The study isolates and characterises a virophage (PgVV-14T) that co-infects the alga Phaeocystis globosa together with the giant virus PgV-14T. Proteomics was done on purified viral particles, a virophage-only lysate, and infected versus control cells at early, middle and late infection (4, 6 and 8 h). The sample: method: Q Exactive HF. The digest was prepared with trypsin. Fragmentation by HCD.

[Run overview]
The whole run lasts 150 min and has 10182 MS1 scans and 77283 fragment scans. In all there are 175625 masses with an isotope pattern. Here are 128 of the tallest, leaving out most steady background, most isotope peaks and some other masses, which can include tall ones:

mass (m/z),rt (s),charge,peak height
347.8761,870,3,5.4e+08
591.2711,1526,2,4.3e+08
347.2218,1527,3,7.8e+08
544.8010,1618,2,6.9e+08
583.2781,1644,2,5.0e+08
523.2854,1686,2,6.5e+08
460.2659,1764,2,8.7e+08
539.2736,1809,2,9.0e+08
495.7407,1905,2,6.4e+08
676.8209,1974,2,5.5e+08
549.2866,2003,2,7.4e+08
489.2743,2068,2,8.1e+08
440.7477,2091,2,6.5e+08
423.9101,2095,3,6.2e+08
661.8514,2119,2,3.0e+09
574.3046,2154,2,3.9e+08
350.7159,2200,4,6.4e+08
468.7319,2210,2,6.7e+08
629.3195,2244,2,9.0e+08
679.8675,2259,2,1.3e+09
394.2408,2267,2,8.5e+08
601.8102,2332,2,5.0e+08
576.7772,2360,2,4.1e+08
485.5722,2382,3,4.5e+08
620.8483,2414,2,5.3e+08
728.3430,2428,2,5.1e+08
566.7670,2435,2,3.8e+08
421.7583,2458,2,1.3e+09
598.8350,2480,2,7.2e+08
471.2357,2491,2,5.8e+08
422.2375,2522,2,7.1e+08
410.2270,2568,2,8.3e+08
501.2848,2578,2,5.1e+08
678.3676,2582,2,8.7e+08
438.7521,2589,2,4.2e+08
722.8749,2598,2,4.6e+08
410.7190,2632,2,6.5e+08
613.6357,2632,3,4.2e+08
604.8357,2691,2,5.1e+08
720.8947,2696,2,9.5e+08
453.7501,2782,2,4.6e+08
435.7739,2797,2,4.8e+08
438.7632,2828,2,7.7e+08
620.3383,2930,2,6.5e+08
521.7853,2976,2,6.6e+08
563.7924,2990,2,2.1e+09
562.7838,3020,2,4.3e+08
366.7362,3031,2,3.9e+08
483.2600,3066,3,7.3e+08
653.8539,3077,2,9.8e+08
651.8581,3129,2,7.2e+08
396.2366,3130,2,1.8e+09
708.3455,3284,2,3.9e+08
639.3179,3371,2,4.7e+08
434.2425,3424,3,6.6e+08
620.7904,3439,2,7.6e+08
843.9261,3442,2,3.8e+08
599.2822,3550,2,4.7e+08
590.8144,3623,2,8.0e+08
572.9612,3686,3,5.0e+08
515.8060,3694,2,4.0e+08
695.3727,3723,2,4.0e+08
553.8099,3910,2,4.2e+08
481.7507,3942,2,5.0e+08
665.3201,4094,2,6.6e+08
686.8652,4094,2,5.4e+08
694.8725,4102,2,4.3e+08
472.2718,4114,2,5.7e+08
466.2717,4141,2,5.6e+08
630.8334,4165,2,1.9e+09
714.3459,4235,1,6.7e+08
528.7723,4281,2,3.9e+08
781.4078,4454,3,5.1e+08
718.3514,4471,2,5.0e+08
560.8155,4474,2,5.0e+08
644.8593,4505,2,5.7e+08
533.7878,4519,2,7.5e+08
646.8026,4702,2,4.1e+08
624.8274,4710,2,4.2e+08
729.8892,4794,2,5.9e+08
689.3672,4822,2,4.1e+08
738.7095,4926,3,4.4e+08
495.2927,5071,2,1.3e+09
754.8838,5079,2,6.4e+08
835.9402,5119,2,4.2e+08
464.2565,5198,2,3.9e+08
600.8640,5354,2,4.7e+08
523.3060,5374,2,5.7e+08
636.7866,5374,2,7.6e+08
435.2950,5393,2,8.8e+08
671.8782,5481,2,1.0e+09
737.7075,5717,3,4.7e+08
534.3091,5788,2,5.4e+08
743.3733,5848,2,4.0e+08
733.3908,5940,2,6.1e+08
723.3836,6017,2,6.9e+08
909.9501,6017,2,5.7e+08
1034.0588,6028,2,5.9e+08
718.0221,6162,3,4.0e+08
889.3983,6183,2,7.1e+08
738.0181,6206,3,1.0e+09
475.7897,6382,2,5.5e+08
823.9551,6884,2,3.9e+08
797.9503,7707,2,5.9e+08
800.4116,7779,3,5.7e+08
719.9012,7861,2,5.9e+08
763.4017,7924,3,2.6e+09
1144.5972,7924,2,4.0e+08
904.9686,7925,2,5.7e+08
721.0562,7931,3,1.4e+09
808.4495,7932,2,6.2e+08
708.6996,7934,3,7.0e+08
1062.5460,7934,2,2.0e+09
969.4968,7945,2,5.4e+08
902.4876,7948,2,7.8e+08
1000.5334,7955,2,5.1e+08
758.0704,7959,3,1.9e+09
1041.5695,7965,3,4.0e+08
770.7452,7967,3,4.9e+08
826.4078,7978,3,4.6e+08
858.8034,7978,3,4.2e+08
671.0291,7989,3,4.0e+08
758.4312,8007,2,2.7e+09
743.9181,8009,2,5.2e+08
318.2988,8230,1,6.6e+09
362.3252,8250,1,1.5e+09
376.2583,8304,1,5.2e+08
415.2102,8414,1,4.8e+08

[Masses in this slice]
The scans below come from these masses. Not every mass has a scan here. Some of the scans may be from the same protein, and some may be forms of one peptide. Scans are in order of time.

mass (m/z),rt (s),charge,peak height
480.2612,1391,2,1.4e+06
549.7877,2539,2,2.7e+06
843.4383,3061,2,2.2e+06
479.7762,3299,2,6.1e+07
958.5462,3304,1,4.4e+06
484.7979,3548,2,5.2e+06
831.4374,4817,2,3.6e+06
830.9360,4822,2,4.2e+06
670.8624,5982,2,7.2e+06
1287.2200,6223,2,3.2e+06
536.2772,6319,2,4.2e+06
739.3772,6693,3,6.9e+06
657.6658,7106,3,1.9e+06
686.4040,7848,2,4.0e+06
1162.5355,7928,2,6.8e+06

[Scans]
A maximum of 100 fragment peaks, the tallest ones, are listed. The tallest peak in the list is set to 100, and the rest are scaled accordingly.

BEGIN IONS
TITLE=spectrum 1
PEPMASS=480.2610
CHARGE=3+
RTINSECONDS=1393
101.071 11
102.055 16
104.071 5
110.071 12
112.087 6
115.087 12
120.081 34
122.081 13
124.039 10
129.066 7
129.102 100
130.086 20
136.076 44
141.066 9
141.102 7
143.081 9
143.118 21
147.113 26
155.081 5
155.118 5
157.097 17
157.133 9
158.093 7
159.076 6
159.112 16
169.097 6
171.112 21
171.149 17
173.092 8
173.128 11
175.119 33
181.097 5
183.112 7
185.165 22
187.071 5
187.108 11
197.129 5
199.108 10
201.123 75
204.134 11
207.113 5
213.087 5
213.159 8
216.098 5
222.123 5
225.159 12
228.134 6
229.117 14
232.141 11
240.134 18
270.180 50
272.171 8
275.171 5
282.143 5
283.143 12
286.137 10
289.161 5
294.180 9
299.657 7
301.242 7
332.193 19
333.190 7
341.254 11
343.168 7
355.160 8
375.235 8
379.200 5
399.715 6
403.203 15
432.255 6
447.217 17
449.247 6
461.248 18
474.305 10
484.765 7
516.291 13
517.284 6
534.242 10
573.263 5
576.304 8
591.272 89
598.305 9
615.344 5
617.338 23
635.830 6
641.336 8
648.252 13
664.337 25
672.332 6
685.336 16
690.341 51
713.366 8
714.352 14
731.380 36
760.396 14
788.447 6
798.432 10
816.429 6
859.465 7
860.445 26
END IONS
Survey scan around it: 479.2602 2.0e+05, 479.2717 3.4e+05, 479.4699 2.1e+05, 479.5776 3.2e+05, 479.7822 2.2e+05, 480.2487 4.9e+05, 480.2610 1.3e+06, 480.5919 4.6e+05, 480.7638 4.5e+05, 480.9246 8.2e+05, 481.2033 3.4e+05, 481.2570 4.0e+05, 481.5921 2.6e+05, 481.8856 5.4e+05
Assigned peaks: -
Candidates, best first: no reliable match

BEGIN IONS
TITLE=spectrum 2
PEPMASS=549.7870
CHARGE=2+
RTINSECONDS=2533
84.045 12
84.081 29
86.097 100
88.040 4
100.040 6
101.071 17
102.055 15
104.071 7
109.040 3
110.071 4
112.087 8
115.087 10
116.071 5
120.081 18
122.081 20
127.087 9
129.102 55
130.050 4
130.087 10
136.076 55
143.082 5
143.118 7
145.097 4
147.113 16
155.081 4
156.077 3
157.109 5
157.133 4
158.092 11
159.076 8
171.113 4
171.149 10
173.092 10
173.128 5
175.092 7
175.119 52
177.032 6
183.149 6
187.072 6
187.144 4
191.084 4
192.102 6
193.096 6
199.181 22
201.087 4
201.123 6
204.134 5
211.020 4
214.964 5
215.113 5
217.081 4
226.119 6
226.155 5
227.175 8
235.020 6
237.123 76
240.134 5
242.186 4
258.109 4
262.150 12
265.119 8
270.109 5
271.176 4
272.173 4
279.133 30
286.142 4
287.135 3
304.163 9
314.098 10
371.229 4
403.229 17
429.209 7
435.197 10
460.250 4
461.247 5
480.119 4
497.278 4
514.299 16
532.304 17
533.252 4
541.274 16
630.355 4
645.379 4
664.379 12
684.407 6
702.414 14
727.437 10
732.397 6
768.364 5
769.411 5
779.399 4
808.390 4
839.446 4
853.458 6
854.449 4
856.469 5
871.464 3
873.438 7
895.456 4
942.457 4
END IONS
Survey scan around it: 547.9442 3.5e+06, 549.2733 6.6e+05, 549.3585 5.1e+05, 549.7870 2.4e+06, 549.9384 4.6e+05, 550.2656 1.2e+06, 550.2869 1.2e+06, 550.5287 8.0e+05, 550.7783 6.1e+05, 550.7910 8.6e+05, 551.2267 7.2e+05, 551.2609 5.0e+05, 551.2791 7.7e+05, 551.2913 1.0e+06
Assigned peaks:
175.12 → y1+ +R
664.38 → y6+
779.40 → y7+ +D
942.46 → y8+ +Y
435.20 → b3+ +RYD
768.36 → b6+ +LGY
157.11 → y1-H2O+
158.09 → y1-NH3+
215.11 → y2-NH3+
541.27 → parent-NH3++
86.10 → immonium L/I
88.04 → immonium D
112.09 → immonium R-NH3
136.08 → immonium Y
Candidates, best first:
- RYDLGYVGR | 60%
Protein: DNA-directed RNA polymerase subunit beta (rpoB, G9FID2, Phaeocystis antarctica), if the peptide is right

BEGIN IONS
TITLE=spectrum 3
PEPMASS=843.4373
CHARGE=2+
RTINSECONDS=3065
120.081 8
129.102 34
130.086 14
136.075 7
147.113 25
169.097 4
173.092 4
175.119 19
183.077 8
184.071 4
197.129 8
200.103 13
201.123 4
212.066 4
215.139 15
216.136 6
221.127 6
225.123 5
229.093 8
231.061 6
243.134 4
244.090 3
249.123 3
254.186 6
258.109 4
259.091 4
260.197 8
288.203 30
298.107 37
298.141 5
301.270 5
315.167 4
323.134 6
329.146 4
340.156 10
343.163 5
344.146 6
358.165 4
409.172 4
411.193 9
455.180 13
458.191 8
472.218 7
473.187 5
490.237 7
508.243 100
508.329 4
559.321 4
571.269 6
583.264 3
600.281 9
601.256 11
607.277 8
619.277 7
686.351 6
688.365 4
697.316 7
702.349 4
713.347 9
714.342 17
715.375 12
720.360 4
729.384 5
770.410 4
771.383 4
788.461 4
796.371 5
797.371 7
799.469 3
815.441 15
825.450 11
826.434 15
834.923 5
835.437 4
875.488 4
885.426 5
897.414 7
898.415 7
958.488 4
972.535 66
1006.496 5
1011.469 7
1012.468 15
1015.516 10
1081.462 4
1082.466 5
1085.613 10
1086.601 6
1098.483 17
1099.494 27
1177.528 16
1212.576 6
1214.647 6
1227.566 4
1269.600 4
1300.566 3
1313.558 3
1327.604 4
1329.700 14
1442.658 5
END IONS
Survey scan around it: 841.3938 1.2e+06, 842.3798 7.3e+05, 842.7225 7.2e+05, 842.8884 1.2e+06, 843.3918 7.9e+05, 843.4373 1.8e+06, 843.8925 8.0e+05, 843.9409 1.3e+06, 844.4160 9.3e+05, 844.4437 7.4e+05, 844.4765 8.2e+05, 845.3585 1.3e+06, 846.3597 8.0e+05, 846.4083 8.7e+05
Assigned peaks:
147.11 → y1+ +K
260.20 → y2+ +I
788.46 → y7+
875.49 → y8+ +S
972.54 → y9+ +P
1085.61 → y10+ +L
1214.65 → y11+ +E
1329.70 → y12+ +D
729.38 → y13++ +K
229.09 → b2+ +NN
472.22 → b4+ +KD
601.26 → b5+ +E
714.34 → b6+ +L
898.42 → b8+ +PS
129.10 → y1-H2O+
130.09 → y1-NH3+
212.07 → b2-NH3+
340.16 → b3-NH3+
455.18 → b4-NH3+
697.32 → b6-NH3+
686.35 → a6+
834.92 → parent-NH3++
343.16 → internal-PSGT
Candidates, best first:
- NNKDELPSGTQEIIK | 99%
Protein: DNA-directed RNA polymerase subunit beta (rpoB, G9FID2, Phaeocystis antarctica)

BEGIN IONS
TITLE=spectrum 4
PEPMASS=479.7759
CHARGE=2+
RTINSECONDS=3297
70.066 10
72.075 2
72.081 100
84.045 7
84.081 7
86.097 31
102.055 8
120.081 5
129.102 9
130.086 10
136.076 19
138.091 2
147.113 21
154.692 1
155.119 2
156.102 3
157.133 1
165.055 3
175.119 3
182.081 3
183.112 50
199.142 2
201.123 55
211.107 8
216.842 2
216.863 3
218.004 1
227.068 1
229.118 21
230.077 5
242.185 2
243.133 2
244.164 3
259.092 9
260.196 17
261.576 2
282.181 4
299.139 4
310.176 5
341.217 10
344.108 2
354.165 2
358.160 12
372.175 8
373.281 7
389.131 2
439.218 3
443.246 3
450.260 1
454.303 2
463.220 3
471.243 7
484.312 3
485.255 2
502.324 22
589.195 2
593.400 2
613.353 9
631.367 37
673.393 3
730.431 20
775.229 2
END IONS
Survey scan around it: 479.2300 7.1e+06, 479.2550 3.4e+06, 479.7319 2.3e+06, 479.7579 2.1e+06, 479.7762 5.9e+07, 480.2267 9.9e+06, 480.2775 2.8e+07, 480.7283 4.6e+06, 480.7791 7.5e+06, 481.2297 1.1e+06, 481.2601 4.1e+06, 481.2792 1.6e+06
Assigned peaks:
147.11 → y1+ +K
260.20 → y2+ +I
373.28 → y3+ +I
502.32 → y4+ +E
631.37 → y5+ +E
730.43 → y6+ +V
229.12 → b2+ +EV
129.10 → y1-H2O+
130.09 → y1-NH3+
242.19 → y2-H2O+
484.31 → y4-H2O+
613.35 → y5-H2O+
211.11 → b2-H2O+
310.18 → b3-H2O+
439.22 → b4-H2O+
102.06 → a1+
201.12 → a2+
199.14 → internal-VV
243.13 → internal-EI
259.09 → internal-EE
354.17 → internal-EEI-H2O
358.16 → internal-VEE
372.18 → internal-EEI
471.24 → internal-VEEI
72.08 → immonium V
84.05 → immonium E-H2O
84.08 → immonium K-NH3
86.10 → immonium L/I
Candidates, best first:
- EVVEEIIK | 99%
Protein: 4-hydroxy-4-methyl-2-oxoglutarate aldolase (PANT1444_LOCUS11995, A0A7S0EUQ9, Phaeocystis antarctica)

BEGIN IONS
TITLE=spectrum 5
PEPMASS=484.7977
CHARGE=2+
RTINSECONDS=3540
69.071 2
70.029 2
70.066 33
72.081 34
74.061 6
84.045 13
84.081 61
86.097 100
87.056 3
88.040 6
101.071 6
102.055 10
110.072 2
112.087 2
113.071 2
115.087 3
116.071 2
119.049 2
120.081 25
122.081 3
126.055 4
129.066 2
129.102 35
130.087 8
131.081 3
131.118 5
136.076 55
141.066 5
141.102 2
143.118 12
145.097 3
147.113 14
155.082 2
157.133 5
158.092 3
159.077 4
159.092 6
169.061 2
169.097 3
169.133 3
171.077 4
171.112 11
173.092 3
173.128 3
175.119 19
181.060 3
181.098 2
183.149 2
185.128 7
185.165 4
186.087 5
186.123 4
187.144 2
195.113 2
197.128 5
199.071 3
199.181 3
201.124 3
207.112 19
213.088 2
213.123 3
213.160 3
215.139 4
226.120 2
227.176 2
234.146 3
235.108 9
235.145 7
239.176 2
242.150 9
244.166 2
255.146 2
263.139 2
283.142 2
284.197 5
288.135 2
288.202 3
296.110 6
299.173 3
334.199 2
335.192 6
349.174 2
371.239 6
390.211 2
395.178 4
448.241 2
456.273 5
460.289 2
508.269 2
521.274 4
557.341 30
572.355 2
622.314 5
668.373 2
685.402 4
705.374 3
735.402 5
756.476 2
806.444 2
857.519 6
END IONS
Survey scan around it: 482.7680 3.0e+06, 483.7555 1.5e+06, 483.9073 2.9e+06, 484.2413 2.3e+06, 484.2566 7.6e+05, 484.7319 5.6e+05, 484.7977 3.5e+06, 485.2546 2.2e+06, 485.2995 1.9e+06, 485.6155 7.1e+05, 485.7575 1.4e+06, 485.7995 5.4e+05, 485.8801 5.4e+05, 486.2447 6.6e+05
Assigned peaks:
175.12 → y1+ +R
288.20 → y2+ +L
460.29 → y4+ +AT
557.34 → y5+ +P
685.40 → y6+ +Q
171.11 → b2+ +GL
284.20 → b3+ +L
158.09 → y1-NH3+
371.24 → y3-H2O+
668.37 → y6-NH3+
334.20 → y6-H2O++
143.12 → a2+
70.07 → immonium P
74.06 → immonium T
84.05 → immonium Q-NH3
86.10 → immonium L/I
101.07 → immonium Q
112.09 → immonium R-NH3
Candidates, best first:
- GLLQPATLR | 99%
Protein: Retinoblastoma-associated protein A-box domain-containing protein (PANT1444_LOCUS3115, A0A7S0HET0, Phaeocystis antarctica)
Likely interfering peptide: YAITWTSK [z=2] - y1+ 147.11, y2+ 234.15, b2+ 235.11, y3+ 335.19, y4+ 521.27, y6+ 735.40, y7+ 806.44

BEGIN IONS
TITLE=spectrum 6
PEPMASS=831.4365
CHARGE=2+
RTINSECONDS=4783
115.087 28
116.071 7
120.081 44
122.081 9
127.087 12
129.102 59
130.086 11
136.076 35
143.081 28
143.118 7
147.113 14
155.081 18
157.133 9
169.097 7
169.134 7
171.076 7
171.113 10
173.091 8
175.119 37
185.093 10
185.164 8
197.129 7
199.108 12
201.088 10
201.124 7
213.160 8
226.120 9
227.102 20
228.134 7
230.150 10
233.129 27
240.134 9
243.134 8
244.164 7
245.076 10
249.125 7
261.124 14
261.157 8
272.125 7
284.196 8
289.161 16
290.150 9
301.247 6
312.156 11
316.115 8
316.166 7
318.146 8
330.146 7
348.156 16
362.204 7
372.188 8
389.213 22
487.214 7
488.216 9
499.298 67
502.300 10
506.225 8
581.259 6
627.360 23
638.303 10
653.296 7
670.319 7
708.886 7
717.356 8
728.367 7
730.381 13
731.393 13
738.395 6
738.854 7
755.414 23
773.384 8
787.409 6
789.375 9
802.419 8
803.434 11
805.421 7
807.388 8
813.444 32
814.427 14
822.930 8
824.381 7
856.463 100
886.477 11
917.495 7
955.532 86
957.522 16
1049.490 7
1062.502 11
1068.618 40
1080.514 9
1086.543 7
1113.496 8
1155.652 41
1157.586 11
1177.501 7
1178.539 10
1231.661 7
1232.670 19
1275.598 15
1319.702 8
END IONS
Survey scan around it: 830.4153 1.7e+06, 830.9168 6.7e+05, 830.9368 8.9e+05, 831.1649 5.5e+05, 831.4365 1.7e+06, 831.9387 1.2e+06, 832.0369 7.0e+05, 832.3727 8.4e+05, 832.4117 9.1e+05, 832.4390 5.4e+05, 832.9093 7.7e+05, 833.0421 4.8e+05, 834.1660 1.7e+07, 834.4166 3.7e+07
Assigned peaks:
175.12 → y1+ +R
289.16 → y3+ +GG
499.30 → y5+ +PL
627.36 → y6+ +Q
755.41 → y7+ +Q
856.46 → y8+ +T
955.53 → y9+ +V
1068.62 → y10+ +L
1155.65 → y11+ +S
506.23 → b5+
738.40 → y7-NH3+
171.08 → b2-H2O+
488.22 → b5-H2O+
228.13 → internal-LGG
318.15 → internal-GPY
330.15 → internal-PYS-H2O
348.16 → internal-PYS
136.08 → immonium Y
Candidates, best first:
- STGPYSLVTQQPLGGR via the M+1 peak | 99%
Protein: DNA-directed RNA polymerase subunit beta (rpoB, G9FID2, Phaeocystis antarctica)

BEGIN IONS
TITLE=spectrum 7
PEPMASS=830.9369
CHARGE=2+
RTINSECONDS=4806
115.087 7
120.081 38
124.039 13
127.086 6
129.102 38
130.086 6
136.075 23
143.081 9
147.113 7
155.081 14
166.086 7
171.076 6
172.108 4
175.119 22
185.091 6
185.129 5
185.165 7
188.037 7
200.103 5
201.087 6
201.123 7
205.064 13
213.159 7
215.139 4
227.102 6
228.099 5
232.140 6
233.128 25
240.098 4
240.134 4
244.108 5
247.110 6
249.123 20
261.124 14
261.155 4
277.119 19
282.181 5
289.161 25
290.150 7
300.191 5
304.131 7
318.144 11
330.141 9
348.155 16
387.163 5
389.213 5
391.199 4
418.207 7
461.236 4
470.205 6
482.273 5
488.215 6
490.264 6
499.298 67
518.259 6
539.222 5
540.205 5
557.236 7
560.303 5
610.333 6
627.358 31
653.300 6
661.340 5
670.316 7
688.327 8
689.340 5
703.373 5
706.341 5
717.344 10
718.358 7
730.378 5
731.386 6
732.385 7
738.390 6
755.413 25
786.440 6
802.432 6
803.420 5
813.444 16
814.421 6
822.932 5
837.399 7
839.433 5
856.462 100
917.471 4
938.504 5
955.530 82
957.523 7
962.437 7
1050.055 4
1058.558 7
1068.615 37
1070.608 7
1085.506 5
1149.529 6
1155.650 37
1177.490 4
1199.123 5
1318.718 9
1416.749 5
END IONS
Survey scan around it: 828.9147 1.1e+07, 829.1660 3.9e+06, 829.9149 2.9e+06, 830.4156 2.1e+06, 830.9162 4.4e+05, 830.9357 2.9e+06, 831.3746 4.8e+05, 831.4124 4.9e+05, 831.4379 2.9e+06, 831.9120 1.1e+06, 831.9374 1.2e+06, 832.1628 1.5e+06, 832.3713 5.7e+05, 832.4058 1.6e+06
Assigned peaks:
175.12 → y1+ +R
232.14 → y2+ +G
289.16 → y3+ +G
499.30 → y5+ +PL
627.36 → y6+ +Q
755.41 → y7+ +Q
856.46 → y8+ +T
955.53 → y9+ +V
1068.62 → y10+ +L
1155.65 → y11+ +S
1318.72 → y12+ +Y
706.34 → b7+
482.27 → y5-NH3+
610.33 → y6-NH3+
738.39 → y7-NH3+
839.43 → y8-NH3+
938.50 → y9-NH3+
171.08 → b2-H2O+
228.10 → b3-H2O+
488.22 → b5-H2O+
688.33 → b7-H2O+
127.09 → internal-GP-CO
155.08 → internal-GP
185.17 → internal-LV-CO
201.12 → internal-SL
213.16 → internal-LV
233.13 → internal-PY-CO
261.12 → internal-PY
282.18 → internal-SLV-H2O
300.19 → internal-SLV
318.14 → internal-GPY
348.16 → internal-PYS
461.24 → internal-PYSL
560.30 → internal-PYSLV
136.08 → immonium Y
Candidates, best first:
- STGPYSLVTQQPLGGR | 99%
Protein: DNA-directed RNA polymerase subunit beta (rpoB, G9FID2, Phaeocystis antarctica)

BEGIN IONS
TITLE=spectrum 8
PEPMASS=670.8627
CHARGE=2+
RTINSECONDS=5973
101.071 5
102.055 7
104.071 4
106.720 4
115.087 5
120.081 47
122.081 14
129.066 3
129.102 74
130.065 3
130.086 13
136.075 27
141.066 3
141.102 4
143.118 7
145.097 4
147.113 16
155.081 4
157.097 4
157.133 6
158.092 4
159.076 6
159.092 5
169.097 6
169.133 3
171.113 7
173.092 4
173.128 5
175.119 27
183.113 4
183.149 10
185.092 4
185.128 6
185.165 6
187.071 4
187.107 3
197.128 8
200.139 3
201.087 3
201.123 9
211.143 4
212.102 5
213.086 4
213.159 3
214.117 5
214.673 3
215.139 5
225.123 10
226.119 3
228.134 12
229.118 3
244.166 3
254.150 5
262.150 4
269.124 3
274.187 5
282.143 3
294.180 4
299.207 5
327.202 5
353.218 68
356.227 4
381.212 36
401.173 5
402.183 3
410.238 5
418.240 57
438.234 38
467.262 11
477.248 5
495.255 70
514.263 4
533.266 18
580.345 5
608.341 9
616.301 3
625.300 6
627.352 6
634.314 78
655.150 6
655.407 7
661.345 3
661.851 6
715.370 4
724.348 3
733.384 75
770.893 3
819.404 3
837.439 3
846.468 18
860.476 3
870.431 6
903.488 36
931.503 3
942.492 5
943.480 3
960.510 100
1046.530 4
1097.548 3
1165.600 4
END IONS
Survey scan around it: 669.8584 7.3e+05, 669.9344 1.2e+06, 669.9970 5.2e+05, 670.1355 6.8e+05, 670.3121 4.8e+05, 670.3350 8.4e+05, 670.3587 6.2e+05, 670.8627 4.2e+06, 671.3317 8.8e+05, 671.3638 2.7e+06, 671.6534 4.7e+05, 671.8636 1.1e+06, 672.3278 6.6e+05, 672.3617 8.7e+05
Assigned peaks:
175.12 → y1+ +R
274.19 → y2+ +V
418.24 → y4+ +GS
533.27 → y5+ +D
634.31 → y6+ +T
733.38 → y7+ +V
846.47 → y8+ +L
903.49 → y9+ +G
960.51 → y10+ +G
225.12 → b2+ +[Gln->pyro-Glu]-QL
282.14 → b3+ +G
381.21 → b4+ +V
438.23 → b5+ +G
495.26 → b6+ +G
608.34 → b7+ +L
158.09 → y1-NH3+
616.30 → y6-H2O+
715.37 → y7-H2O+
942.49 → y10-H2O+
943.48 → y10-NH3+
477.25 → b6-H2O+
197.13 → a2+
254.15 → a3+
353.22 → a4+
410.24 → a5+
467.26 → a6+
580.35 → a7+
661.85 → parent-H2O++
129.10 → internal-GV-CO
143.12 → internal-LG-CO
157.10 → internal-GV
169.10 → internal-SV-H2O
171.11 → internal-LG
173.13 → internal-VT-CO
183.11 → internal-VT-H2O
185.17 → internal-LV-CO
187.11 → internal-SV
201.12 → internal-VT
213.16 → internal-LV
214.12 → internal-GVG
228.13 → internal-GGL
327.20 → internal-LGVG
101.07 → immonium Q
Candidates, best first:
- [Gln->pyro-Glu]-QLGVGGLVTDGSVR | 99%
Protein: 4-hydroxy-4-methyl-2-oxoglutarate aldolase (PANT1444_LOCUS11995, A0A7S0EUQ9, Phaeocystis antarctica)

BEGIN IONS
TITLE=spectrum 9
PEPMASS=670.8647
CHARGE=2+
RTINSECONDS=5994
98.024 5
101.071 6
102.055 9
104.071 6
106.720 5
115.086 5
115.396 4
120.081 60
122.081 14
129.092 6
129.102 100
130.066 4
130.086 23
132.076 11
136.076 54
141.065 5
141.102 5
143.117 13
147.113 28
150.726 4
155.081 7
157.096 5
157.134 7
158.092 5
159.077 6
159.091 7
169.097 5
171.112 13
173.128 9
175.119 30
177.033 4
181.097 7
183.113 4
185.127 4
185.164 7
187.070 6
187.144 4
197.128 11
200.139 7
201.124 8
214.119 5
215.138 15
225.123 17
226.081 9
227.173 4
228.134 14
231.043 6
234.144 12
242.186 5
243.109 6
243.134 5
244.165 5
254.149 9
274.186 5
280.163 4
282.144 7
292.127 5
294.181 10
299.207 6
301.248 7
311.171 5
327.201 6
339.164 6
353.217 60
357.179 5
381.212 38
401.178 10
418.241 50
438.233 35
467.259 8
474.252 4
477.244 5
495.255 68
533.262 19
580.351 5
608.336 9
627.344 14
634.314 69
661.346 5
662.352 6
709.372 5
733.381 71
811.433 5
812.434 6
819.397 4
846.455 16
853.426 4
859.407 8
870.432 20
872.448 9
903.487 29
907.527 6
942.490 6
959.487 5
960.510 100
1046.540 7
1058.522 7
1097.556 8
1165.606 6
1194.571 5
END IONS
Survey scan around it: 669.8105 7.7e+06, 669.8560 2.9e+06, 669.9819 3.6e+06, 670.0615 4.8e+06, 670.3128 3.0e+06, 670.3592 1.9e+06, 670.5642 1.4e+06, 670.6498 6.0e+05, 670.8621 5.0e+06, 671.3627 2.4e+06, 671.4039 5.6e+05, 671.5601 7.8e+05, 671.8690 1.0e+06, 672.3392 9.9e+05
Same precursor as scan 8 and at about the same time. Recurring here: scan 8's y2+, y4+, y5+, y6+, y7+, y8+, y9+ and y10+.
Assigned peaks:
175.12 → y1+ +R
274.19 → y2+ +V
418.24 → y4+ +GS
533.26 → y5+ +D
634.31 → y6+ +T
733.38 → y7+ +V
846.46 → y8+ +L
903.49 → y9+ +G
960.51 → y10+ +G
225.12 → b2+ +[Gln->pyro-Glu]-QL
282.14 → b3+ +G
381.21 → b4+ +V
438.23 → b5+ +G
495.26 → b6+ +G
608.34 → b7+ +L
158.09 → y1-NH3+
942.49 → y10-H2O+
477.24 → b6-H2O+
197.13 → a2+
254.15 → a3+
353.22 → a4+
467.26 → a6+
662.35 → parent-NH3++
129.10 → internal-GV-CO
143.12 → internal-LG-CO
157.10 → internal-GV
171.11 → internal-LG
173.13 → internal-VT-CO
183.11 → internal-VT-H2O
201.12 → internal-VT
214.12 → internal-GVG
228.13 → internal-GGL
327.20 → internal-LGVG
101.07 → immonium Q
Candidates, best first:
- [Gln->pyro-Glu]-QLGVGGLVTDGSVR | 99%
Protein: 4-hydroxy-4-methyl-2-oxoglutarate aldolase (PANT1444_LOCUS11995, A0A7S0EUQ9, Phaeocystis antarctica)

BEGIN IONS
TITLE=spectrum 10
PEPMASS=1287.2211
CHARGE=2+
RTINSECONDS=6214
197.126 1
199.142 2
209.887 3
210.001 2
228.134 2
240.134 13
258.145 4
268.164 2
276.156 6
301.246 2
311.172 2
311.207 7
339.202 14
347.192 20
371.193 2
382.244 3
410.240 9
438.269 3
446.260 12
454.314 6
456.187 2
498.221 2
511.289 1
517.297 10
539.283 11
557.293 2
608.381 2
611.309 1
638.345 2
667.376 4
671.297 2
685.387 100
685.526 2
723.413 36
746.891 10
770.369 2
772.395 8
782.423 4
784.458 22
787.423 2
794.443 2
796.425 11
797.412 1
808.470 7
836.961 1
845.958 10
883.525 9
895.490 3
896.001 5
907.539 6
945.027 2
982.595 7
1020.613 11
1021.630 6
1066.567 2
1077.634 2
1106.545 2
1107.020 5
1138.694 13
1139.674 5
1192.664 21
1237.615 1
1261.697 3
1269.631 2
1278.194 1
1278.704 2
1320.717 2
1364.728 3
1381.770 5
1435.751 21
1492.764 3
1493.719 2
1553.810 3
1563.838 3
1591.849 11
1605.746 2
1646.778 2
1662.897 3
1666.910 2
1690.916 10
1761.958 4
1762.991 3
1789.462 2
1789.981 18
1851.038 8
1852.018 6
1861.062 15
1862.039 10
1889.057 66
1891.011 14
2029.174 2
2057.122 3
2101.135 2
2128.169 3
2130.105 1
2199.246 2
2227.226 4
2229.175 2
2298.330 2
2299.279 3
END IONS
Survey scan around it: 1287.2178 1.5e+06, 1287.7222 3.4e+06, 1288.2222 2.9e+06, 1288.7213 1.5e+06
Assigned peaks: -
Candidates, best first: no peptide assigned

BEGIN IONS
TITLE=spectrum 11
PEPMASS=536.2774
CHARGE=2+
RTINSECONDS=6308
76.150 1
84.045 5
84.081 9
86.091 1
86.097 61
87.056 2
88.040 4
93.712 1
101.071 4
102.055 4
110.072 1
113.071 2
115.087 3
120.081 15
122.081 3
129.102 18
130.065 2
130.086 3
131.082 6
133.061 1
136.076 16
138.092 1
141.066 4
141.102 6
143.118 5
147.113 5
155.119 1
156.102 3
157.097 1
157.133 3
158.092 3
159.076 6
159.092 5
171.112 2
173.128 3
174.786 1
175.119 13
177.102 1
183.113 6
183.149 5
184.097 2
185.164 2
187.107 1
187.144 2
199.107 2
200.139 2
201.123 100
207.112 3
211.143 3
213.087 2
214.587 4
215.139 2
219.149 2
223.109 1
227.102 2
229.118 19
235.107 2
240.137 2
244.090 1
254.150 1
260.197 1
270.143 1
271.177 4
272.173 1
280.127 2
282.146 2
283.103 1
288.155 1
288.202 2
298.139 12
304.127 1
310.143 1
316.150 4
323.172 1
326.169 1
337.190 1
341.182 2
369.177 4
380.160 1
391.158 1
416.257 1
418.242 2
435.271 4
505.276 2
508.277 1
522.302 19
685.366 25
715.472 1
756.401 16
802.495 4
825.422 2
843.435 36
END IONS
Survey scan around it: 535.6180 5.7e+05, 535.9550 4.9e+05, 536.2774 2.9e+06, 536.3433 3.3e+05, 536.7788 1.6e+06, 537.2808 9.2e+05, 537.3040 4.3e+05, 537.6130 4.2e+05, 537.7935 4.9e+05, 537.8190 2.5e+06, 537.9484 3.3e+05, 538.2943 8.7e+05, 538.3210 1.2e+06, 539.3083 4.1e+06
Assigned peaks:
175.12 → y1+ +R
288.20 → y2+ +L
435.27 → y3+ +F
522.30 → y4+ +S
685.37 → y5+ +Y
756.40 → y6+ +A
843.44 → y7+ +S
229.12 → b2+ +DL
316.15 → b3+ +S
158.09 → y1-NH3+
271.18 → y2-NH3+
418.24 → y3-NH3+
505.28 → y4-NH3+
825.42 → y7-H2O+
298.14 → b3-H2O+
369.18 → b4-H2O+
88.04 → a1+
201.12 → a2+
288.16 → a3+
131.08 → internal-SA-CO
141.07 → internal-SA-H2O
159.08 → internal-SA
207.11 → internal-AY-CO
235.11 → internal-AY
86.10 → immonium L/I
120.08 → immonium F
136.08 → immonium Y
Candidates, best first:
- DLSAYSFLR | 99%
Protein: DNA-directed RNA polymerase subunit beta (rpoB, G9FID2, Phaeocystis antarctica)

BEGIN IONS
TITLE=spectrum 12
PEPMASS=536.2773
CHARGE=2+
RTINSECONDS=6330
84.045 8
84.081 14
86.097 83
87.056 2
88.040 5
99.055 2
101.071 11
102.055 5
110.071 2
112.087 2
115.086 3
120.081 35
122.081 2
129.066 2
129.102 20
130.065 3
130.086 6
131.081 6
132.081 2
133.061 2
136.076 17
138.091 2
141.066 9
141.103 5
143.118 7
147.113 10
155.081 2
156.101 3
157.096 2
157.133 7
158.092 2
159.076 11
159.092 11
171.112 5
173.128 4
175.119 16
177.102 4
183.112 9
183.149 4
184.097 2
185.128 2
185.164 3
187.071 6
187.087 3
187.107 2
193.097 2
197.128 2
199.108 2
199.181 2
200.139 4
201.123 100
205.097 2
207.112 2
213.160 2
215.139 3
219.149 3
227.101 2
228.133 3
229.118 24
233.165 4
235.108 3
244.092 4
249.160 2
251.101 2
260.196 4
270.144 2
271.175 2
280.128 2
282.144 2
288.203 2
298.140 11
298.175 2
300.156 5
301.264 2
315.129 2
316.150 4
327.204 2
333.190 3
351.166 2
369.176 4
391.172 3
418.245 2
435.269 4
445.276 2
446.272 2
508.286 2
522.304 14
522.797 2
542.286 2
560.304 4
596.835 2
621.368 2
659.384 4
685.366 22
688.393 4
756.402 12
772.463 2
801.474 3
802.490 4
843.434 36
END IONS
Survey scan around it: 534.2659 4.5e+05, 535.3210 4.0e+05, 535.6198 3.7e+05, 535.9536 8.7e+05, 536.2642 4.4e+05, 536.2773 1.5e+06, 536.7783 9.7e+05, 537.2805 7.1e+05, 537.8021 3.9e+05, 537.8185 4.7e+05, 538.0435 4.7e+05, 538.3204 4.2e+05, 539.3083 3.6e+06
The same precursor as scan 11 and at about the same time. Shared peaks include scan 11's b3+, y1+, y2+, y3+, y4+, y5+, y6+ and y7+.
Assigned peaks:
175.12 → y1+ +R
288.20 → y2+ +L
435.27 → y3+ +F
522.30 → y4+ +S
685.37 → y5+ +Y
756.40 → y6+ +A
843.43 → y7+ +S
229.12 → b2+ +DL
316.15 → b3+ +S
158.09 → y1-NH3+
271.18 → y2-NH3+
418.25 → y3-NH3+
298.14 → b3-H2O+
369.18 → b4-H2O+
88.04 → a1+
201.12 → a2+
131.08 → internal-SA-CO
141.07 → internal-SA-H2O
159.08 → internal-SA
207.11 → internal-AY-CO
235.11 → internal-AY
251.10 → internal-YS
86.10 → immonium L/I
112.09 → immonium R-NH3
120.08 → immonium F
136.08 → immonium Y
Candidates, best first:
- DLSAYSFLR | 99%
Protein: DNA-directed RNA polymerase subunit beta (rpoB, G9FID2, Phaeocystis antarctica)
Likely interfering peptide: ADQVFGWLKDGQLK [z=3] - y1+ 147.11, b2+ 187.07, y2+ 260.20, b3+ 315.13, y4+ 445.28, y5+ 560.30, y6+ 688.39

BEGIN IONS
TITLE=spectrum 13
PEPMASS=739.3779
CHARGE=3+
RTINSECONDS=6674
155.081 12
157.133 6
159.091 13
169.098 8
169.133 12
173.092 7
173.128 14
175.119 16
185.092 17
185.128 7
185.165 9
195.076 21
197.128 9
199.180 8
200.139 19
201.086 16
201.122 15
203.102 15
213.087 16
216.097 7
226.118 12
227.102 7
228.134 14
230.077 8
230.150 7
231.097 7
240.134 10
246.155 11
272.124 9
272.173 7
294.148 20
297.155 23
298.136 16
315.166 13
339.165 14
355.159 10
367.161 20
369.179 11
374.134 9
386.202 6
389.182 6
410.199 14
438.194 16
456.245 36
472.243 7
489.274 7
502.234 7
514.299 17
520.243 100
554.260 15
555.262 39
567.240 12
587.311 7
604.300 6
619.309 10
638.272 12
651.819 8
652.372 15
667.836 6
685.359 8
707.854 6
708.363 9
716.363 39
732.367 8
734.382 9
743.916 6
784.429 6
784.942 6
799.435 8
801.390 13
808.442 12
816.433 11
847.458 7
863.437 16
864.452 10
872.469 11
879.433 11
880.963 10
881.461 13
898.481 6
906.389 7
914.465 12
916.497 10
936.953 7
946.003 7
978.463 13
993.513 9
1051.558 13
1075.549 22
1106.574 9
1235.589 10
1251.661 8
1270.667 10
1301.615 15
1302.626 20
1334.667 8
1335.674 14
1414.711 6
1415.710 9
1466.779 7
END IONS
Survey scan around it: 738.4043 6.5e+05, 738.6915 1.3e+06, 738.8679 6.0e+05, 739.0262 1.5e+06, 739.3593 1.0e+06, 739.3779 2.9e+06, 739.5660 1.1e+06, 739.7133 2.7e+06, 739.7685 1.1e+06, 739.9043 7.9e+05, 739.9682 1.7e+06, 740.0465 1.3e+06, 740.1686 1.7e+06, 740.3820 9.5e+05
Assigned peaks: -
Candidates, best first: none found

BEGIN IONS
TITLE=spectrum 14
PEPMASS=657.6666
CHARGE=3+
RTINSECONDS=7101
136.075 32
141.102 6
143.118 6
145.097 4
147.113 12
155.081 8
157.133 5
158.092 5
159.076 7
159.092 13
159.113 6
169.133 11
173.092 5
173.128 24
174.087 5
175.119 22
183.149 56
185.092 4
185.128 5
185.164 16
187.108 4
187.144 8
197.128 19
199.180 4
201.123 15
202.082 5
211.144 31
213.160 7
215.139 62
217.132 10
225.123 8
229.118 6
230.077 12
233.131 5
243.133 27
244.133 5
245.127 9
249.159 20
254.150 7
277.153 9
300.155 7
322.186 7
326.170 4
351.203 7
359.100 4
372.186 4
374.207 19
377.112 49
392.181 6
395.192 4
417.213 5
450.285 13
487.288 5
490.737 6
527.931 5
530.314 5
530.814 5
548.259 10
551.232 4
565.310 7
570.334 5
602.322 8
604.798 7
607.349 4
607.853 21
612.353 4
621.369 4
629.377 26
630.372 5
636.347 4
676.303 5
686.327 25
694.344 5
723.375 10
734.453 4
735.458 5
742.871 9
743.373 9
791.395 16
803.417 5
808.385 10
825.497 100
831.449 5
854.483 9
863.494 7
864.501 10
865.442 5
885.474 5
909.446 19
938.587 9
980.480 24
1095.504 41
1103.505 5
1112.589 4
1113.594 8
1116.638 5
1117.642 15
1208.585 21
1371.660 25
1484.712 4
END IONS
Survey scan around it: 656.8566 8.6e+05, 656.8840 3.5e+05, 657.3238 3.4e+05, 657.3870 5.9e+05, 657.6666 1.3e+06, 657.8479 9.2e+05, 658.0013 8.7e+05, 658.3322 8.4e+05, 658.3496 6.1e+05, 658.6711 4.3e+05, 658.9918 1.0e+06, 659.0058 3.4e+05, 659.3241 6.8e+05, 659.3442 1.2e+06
Assigned peaks:
175.12 → y1+ +R
322.19 → y2+ +F
450.29 → y3+ +K
565.31 → y4+ +D
694.34 → y5+ +E
808.39 → y6+ +N
909.45 → y7+ +T
980.48 → y8+ +A
490.74 → y8++
1095.50 → y9+ +D
548.26 → y9++
1208.59 → y10+ +L
604.80 → y10++
1371.66 → y11+ +Y
686.33 → y11++
1484.71 → y12+ +I
742.87 → y12++
791.40 → y13++ +P
527.93 → y13+++
243.13 → b2+ +EL
158.09 → y1-NH3+
217.13 → y3-NH3++
225.12 → b2-H2O+
372.19 → b3-H2O+
215.14 → a2+
300.16 → internal-LDA
374.21 → internal-PIY
392.18 → internal-YLD
487.29 → internal-PIYL
136.08 → immonium Y
244.13 → b2+ M+1
743.37 → y12++ M+1
Candidates, best first:
- ELFPIYLDATNEDKFR | 99%
Protein: DNA-directed RNA polymerase subunit beta (rpoB, G9FID2, Phaeocystis antarctica)

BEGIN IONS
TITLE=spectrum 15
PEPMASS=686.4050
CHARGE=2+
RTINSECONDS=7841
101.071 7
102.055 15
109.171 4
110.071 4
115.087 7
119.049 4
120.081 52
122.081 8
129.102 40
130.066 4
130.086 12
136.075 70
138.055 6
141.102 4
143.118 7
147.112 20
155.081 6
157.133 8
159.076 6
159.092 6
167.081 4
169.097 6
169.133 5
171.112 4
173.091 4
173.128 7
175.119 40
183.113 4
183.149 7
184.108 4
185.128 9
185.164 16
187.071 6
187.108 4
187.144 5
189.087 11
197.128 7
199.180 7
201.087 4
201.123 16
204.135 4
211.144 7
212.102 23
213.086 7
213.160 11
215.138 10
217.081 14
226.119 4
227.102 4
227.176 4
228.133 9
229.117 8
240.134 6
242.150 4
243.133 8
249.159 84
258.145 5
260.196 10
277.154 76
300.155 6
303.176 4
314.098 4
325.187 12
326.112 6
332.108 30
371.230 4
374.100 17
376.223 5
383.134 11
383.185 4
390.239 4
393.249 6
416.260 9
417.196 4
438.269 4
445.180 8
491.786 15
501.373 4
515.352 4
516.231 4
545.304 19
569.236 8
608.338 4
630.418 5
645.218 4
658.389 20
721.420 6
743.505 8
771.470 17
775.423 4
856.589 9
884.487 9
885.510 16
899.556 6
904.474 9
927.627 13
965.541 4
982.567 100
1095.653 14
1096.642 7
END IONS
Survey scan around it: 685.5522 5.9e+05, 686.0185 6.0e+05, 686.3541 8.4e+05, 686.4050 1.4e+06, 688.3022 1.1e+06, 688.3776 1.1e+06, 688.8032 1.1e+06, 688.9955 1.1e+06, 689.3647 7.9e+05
Assigned peaks:
175.12 → y1+ +R
303.18 → y2+ +Q
416.26 → y3+ +I
545.30 → y4+ +E
658.39 → y5+ +L
771.47 → y6+ +L
885.51 → y7+ +N
982.57 → y8+ +P
491.79 → y8++
1095.65 → y9+ +L
277.15 → b2+ +YL
390.24 → b3+ +L
965.54 → y8-NH3+
249.16 → a2+
183.15 → internal-LP-CO
184.11 → internal-PN-CO
199.18 → internal-LL-CO
211.14 → internal-LP
212.10 → internal-PN
215.14 → internal-LE-CO
227.18 → internal-LL
228.13 → internal-NL
242.15 → internal-IQ
243.13 → internal-LE
325.19 → internal-LPN
438.27 → internal-LLPN
101.07 → immonium Q
102.06 → immonium E
136.08 → immonium Y
Candidates, best first:
- YLLPNLLEIQR | 99%
Protein: DNA-directed RNA polymerase subunit beta (rpoB, G9FID2, Phaeocystis antarctica)

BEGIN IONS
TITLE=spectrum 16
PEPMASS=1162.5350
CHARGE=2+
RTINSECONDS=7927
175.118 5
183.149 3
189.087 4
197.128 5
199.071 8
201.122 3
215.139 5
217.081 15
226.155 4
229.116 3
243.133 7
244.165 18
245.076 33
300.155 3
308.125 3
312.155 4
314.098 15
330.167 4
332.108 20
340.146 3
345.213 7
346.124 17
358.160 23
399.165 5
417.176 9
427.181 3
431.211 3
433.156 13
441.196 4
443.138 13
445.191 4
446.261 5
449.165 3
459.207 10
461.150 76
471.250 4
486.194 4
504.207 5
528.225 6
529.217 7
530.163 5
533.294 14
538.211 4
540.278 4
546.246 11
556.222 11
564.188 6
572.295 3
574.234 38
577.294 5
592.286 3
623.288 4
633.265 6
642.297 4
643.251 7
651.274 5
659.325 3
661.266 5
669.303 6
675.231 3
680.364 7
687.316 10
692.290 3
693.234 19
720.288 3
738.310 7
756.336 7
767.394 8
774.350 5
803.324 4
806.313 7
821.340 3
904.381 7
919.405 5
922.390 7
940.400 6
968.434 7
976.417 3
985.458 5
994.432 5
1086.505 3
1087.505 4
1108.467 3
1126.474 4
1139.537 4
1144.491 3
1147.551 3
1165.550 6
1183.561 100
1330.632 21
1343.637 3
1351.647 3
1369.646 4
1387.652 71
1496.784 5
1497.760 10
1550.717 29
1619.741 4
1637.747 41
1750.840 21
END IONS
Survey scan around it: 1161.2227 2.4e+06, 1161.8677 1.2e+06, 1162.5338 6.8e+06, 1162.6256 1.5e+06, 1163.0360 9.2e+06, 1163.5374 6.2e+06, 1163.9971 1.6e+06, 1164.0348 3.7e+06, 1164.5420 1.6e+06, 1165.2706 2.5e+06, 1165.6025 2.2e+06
Assigned peaks:
244.17 → y2+ +PK
345.21 → y3+ +T
446.26 → y4+ +T
533.29 → y5+ +S
680.36 → y6+ +F
767.39 → y7+ +S
985.46 → y8+ +W[Dioxidation]
1086.51 → y9+ +T
1183.56 → y10+ +P
592.29 → y10++
1330.63 → y11+ +F
1387.65 → y12+ +G
1550.72 → y13+ +Y
1637.75 → y14+ +S
1750.84 → y15+ +L
217.08 → b2+ +DT
332.11 → b3+ +D
461.15 → b4+ +E
574.23 → b5+ +I
687.32 → b6+ +L
774.35 → b7+ +S
994.43 → b9+ +YG
226.16 → y2-H2O+
968.43 → y8-NH3+
1165.55 → y10-H2O+
1369.65 → y12-H2O+
1619.74 → y14-H2O+
199.07 → b2-H2O+
314.10 → b3-H2O+
443.14 → b4-H2O+
556.22 → b5-H2O+
669.30 → b6-H2O+
756.34 → b7-H2O+
919.41 → b8-H2O+
976.42 → b9-H2O+
189.09 → a2+
433.16 → a4+
659.33 → a6+
201.12 → internal-LS
215.14 → internal-EI-CO
243.13 → internal-EI
245.08 → internal-DE
300.16 → internal-TTP
308.13 → internal-SYG
346.12 → internal-TDE
358.16 → internal-DEI
399.17 → internal-PTW[Dioxidation]-H2O
417.18 → internal-PTW[Dioxidation]
459.21 → internal-TDEI
504.21 → internal-PTW[Dioxidation]S
651.27 → internal-PTW[Dioxidation]SF
738.31 → internal-PTW[Dioxidation]SFS
1087.51 → y9+ M+1
Candidates, best first:
- DTDEILSYGFPTW[Dioxidation]SFSTTPK | 90%
Protein: 4-hydroxy-4-methyl-2-oxoglutarate aldolase (PANT1444_LOCUS11995, A0A7S0EUQ9, Phaeocystis antarctica)

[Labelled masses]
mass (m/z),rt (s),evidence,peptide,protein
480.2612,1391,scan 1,unlabelled,-
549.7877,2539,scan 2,RYDLGYVGR (uncertain),"rpoB, if the peptide is right"
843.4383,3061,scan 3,NNKDELPSGTQEIIK,rpoB
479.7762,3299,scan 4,EVVEEIIK,4-hydroxy-4-methyl-2-oxoglutarate aldolase (A0A7S0EUQ9)
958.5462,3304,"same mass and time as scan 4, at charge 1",EVVEEIIK,4-hydroxy-4-methyl-2-oxoglutarate aldolase (A0A7S0EUQ9)
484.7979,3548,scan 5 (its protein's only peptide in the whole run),GLLQPATLR,Retinoblastoma-associated protein A-box domain-containing protein (A0A7S0HET0) (rests on one peptide)
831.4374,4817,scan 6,STGPYSLVTQQPLGGR via the M+1 peak,rpoB
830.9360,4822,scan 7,STGPYSLVTQQPLGGR,rpoB
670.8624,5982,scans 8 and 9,[Gln->pyro-Glu]-QLGVGGLVTDGSVR,4-hydroxy-4-methyl-2-oxoglutarate aldolase (A0A7S0EUQ9)
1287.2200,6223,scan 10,unlabelled,-
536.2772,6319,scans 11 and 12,DLSAYSFLR,rpoB
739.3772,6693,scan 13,unlabelled,-
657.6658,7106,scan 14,ELFPIYLDATNEDKFR,rpoB
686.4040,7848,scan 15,YLLPNLLEIQR,rpoB
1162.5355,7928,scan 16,DTDEILSYGFPTW[Dioxidation]SFSTTPK,4-hydroxy-4-methyl-2-oxoglutarate aldolase (A0A7S0EUQ9)

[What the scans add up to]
- Scans 3, 6, 7, 11, 12, 14 and 15: 5 peptides of DNA-directed RNA polymerase subunit beta (rpoB, G9FID2, Phaeocystis antarctica). These scans cover residues 11-21, 176-184, 457-472, 787-801 and 956-971 of its 1092 residues. Scan 2 may belong here too.
- Scans 4, 8, 9 and 16: 3 peptides of 4-hydroxy-4-methyl-2-oxoglutarate aldolase (PANT1444_LOCUS11995, A0A7S0EUQ9, Phaeocystis antarctica). These scans cover residues 142-175 and 229-236 of its 341 residues.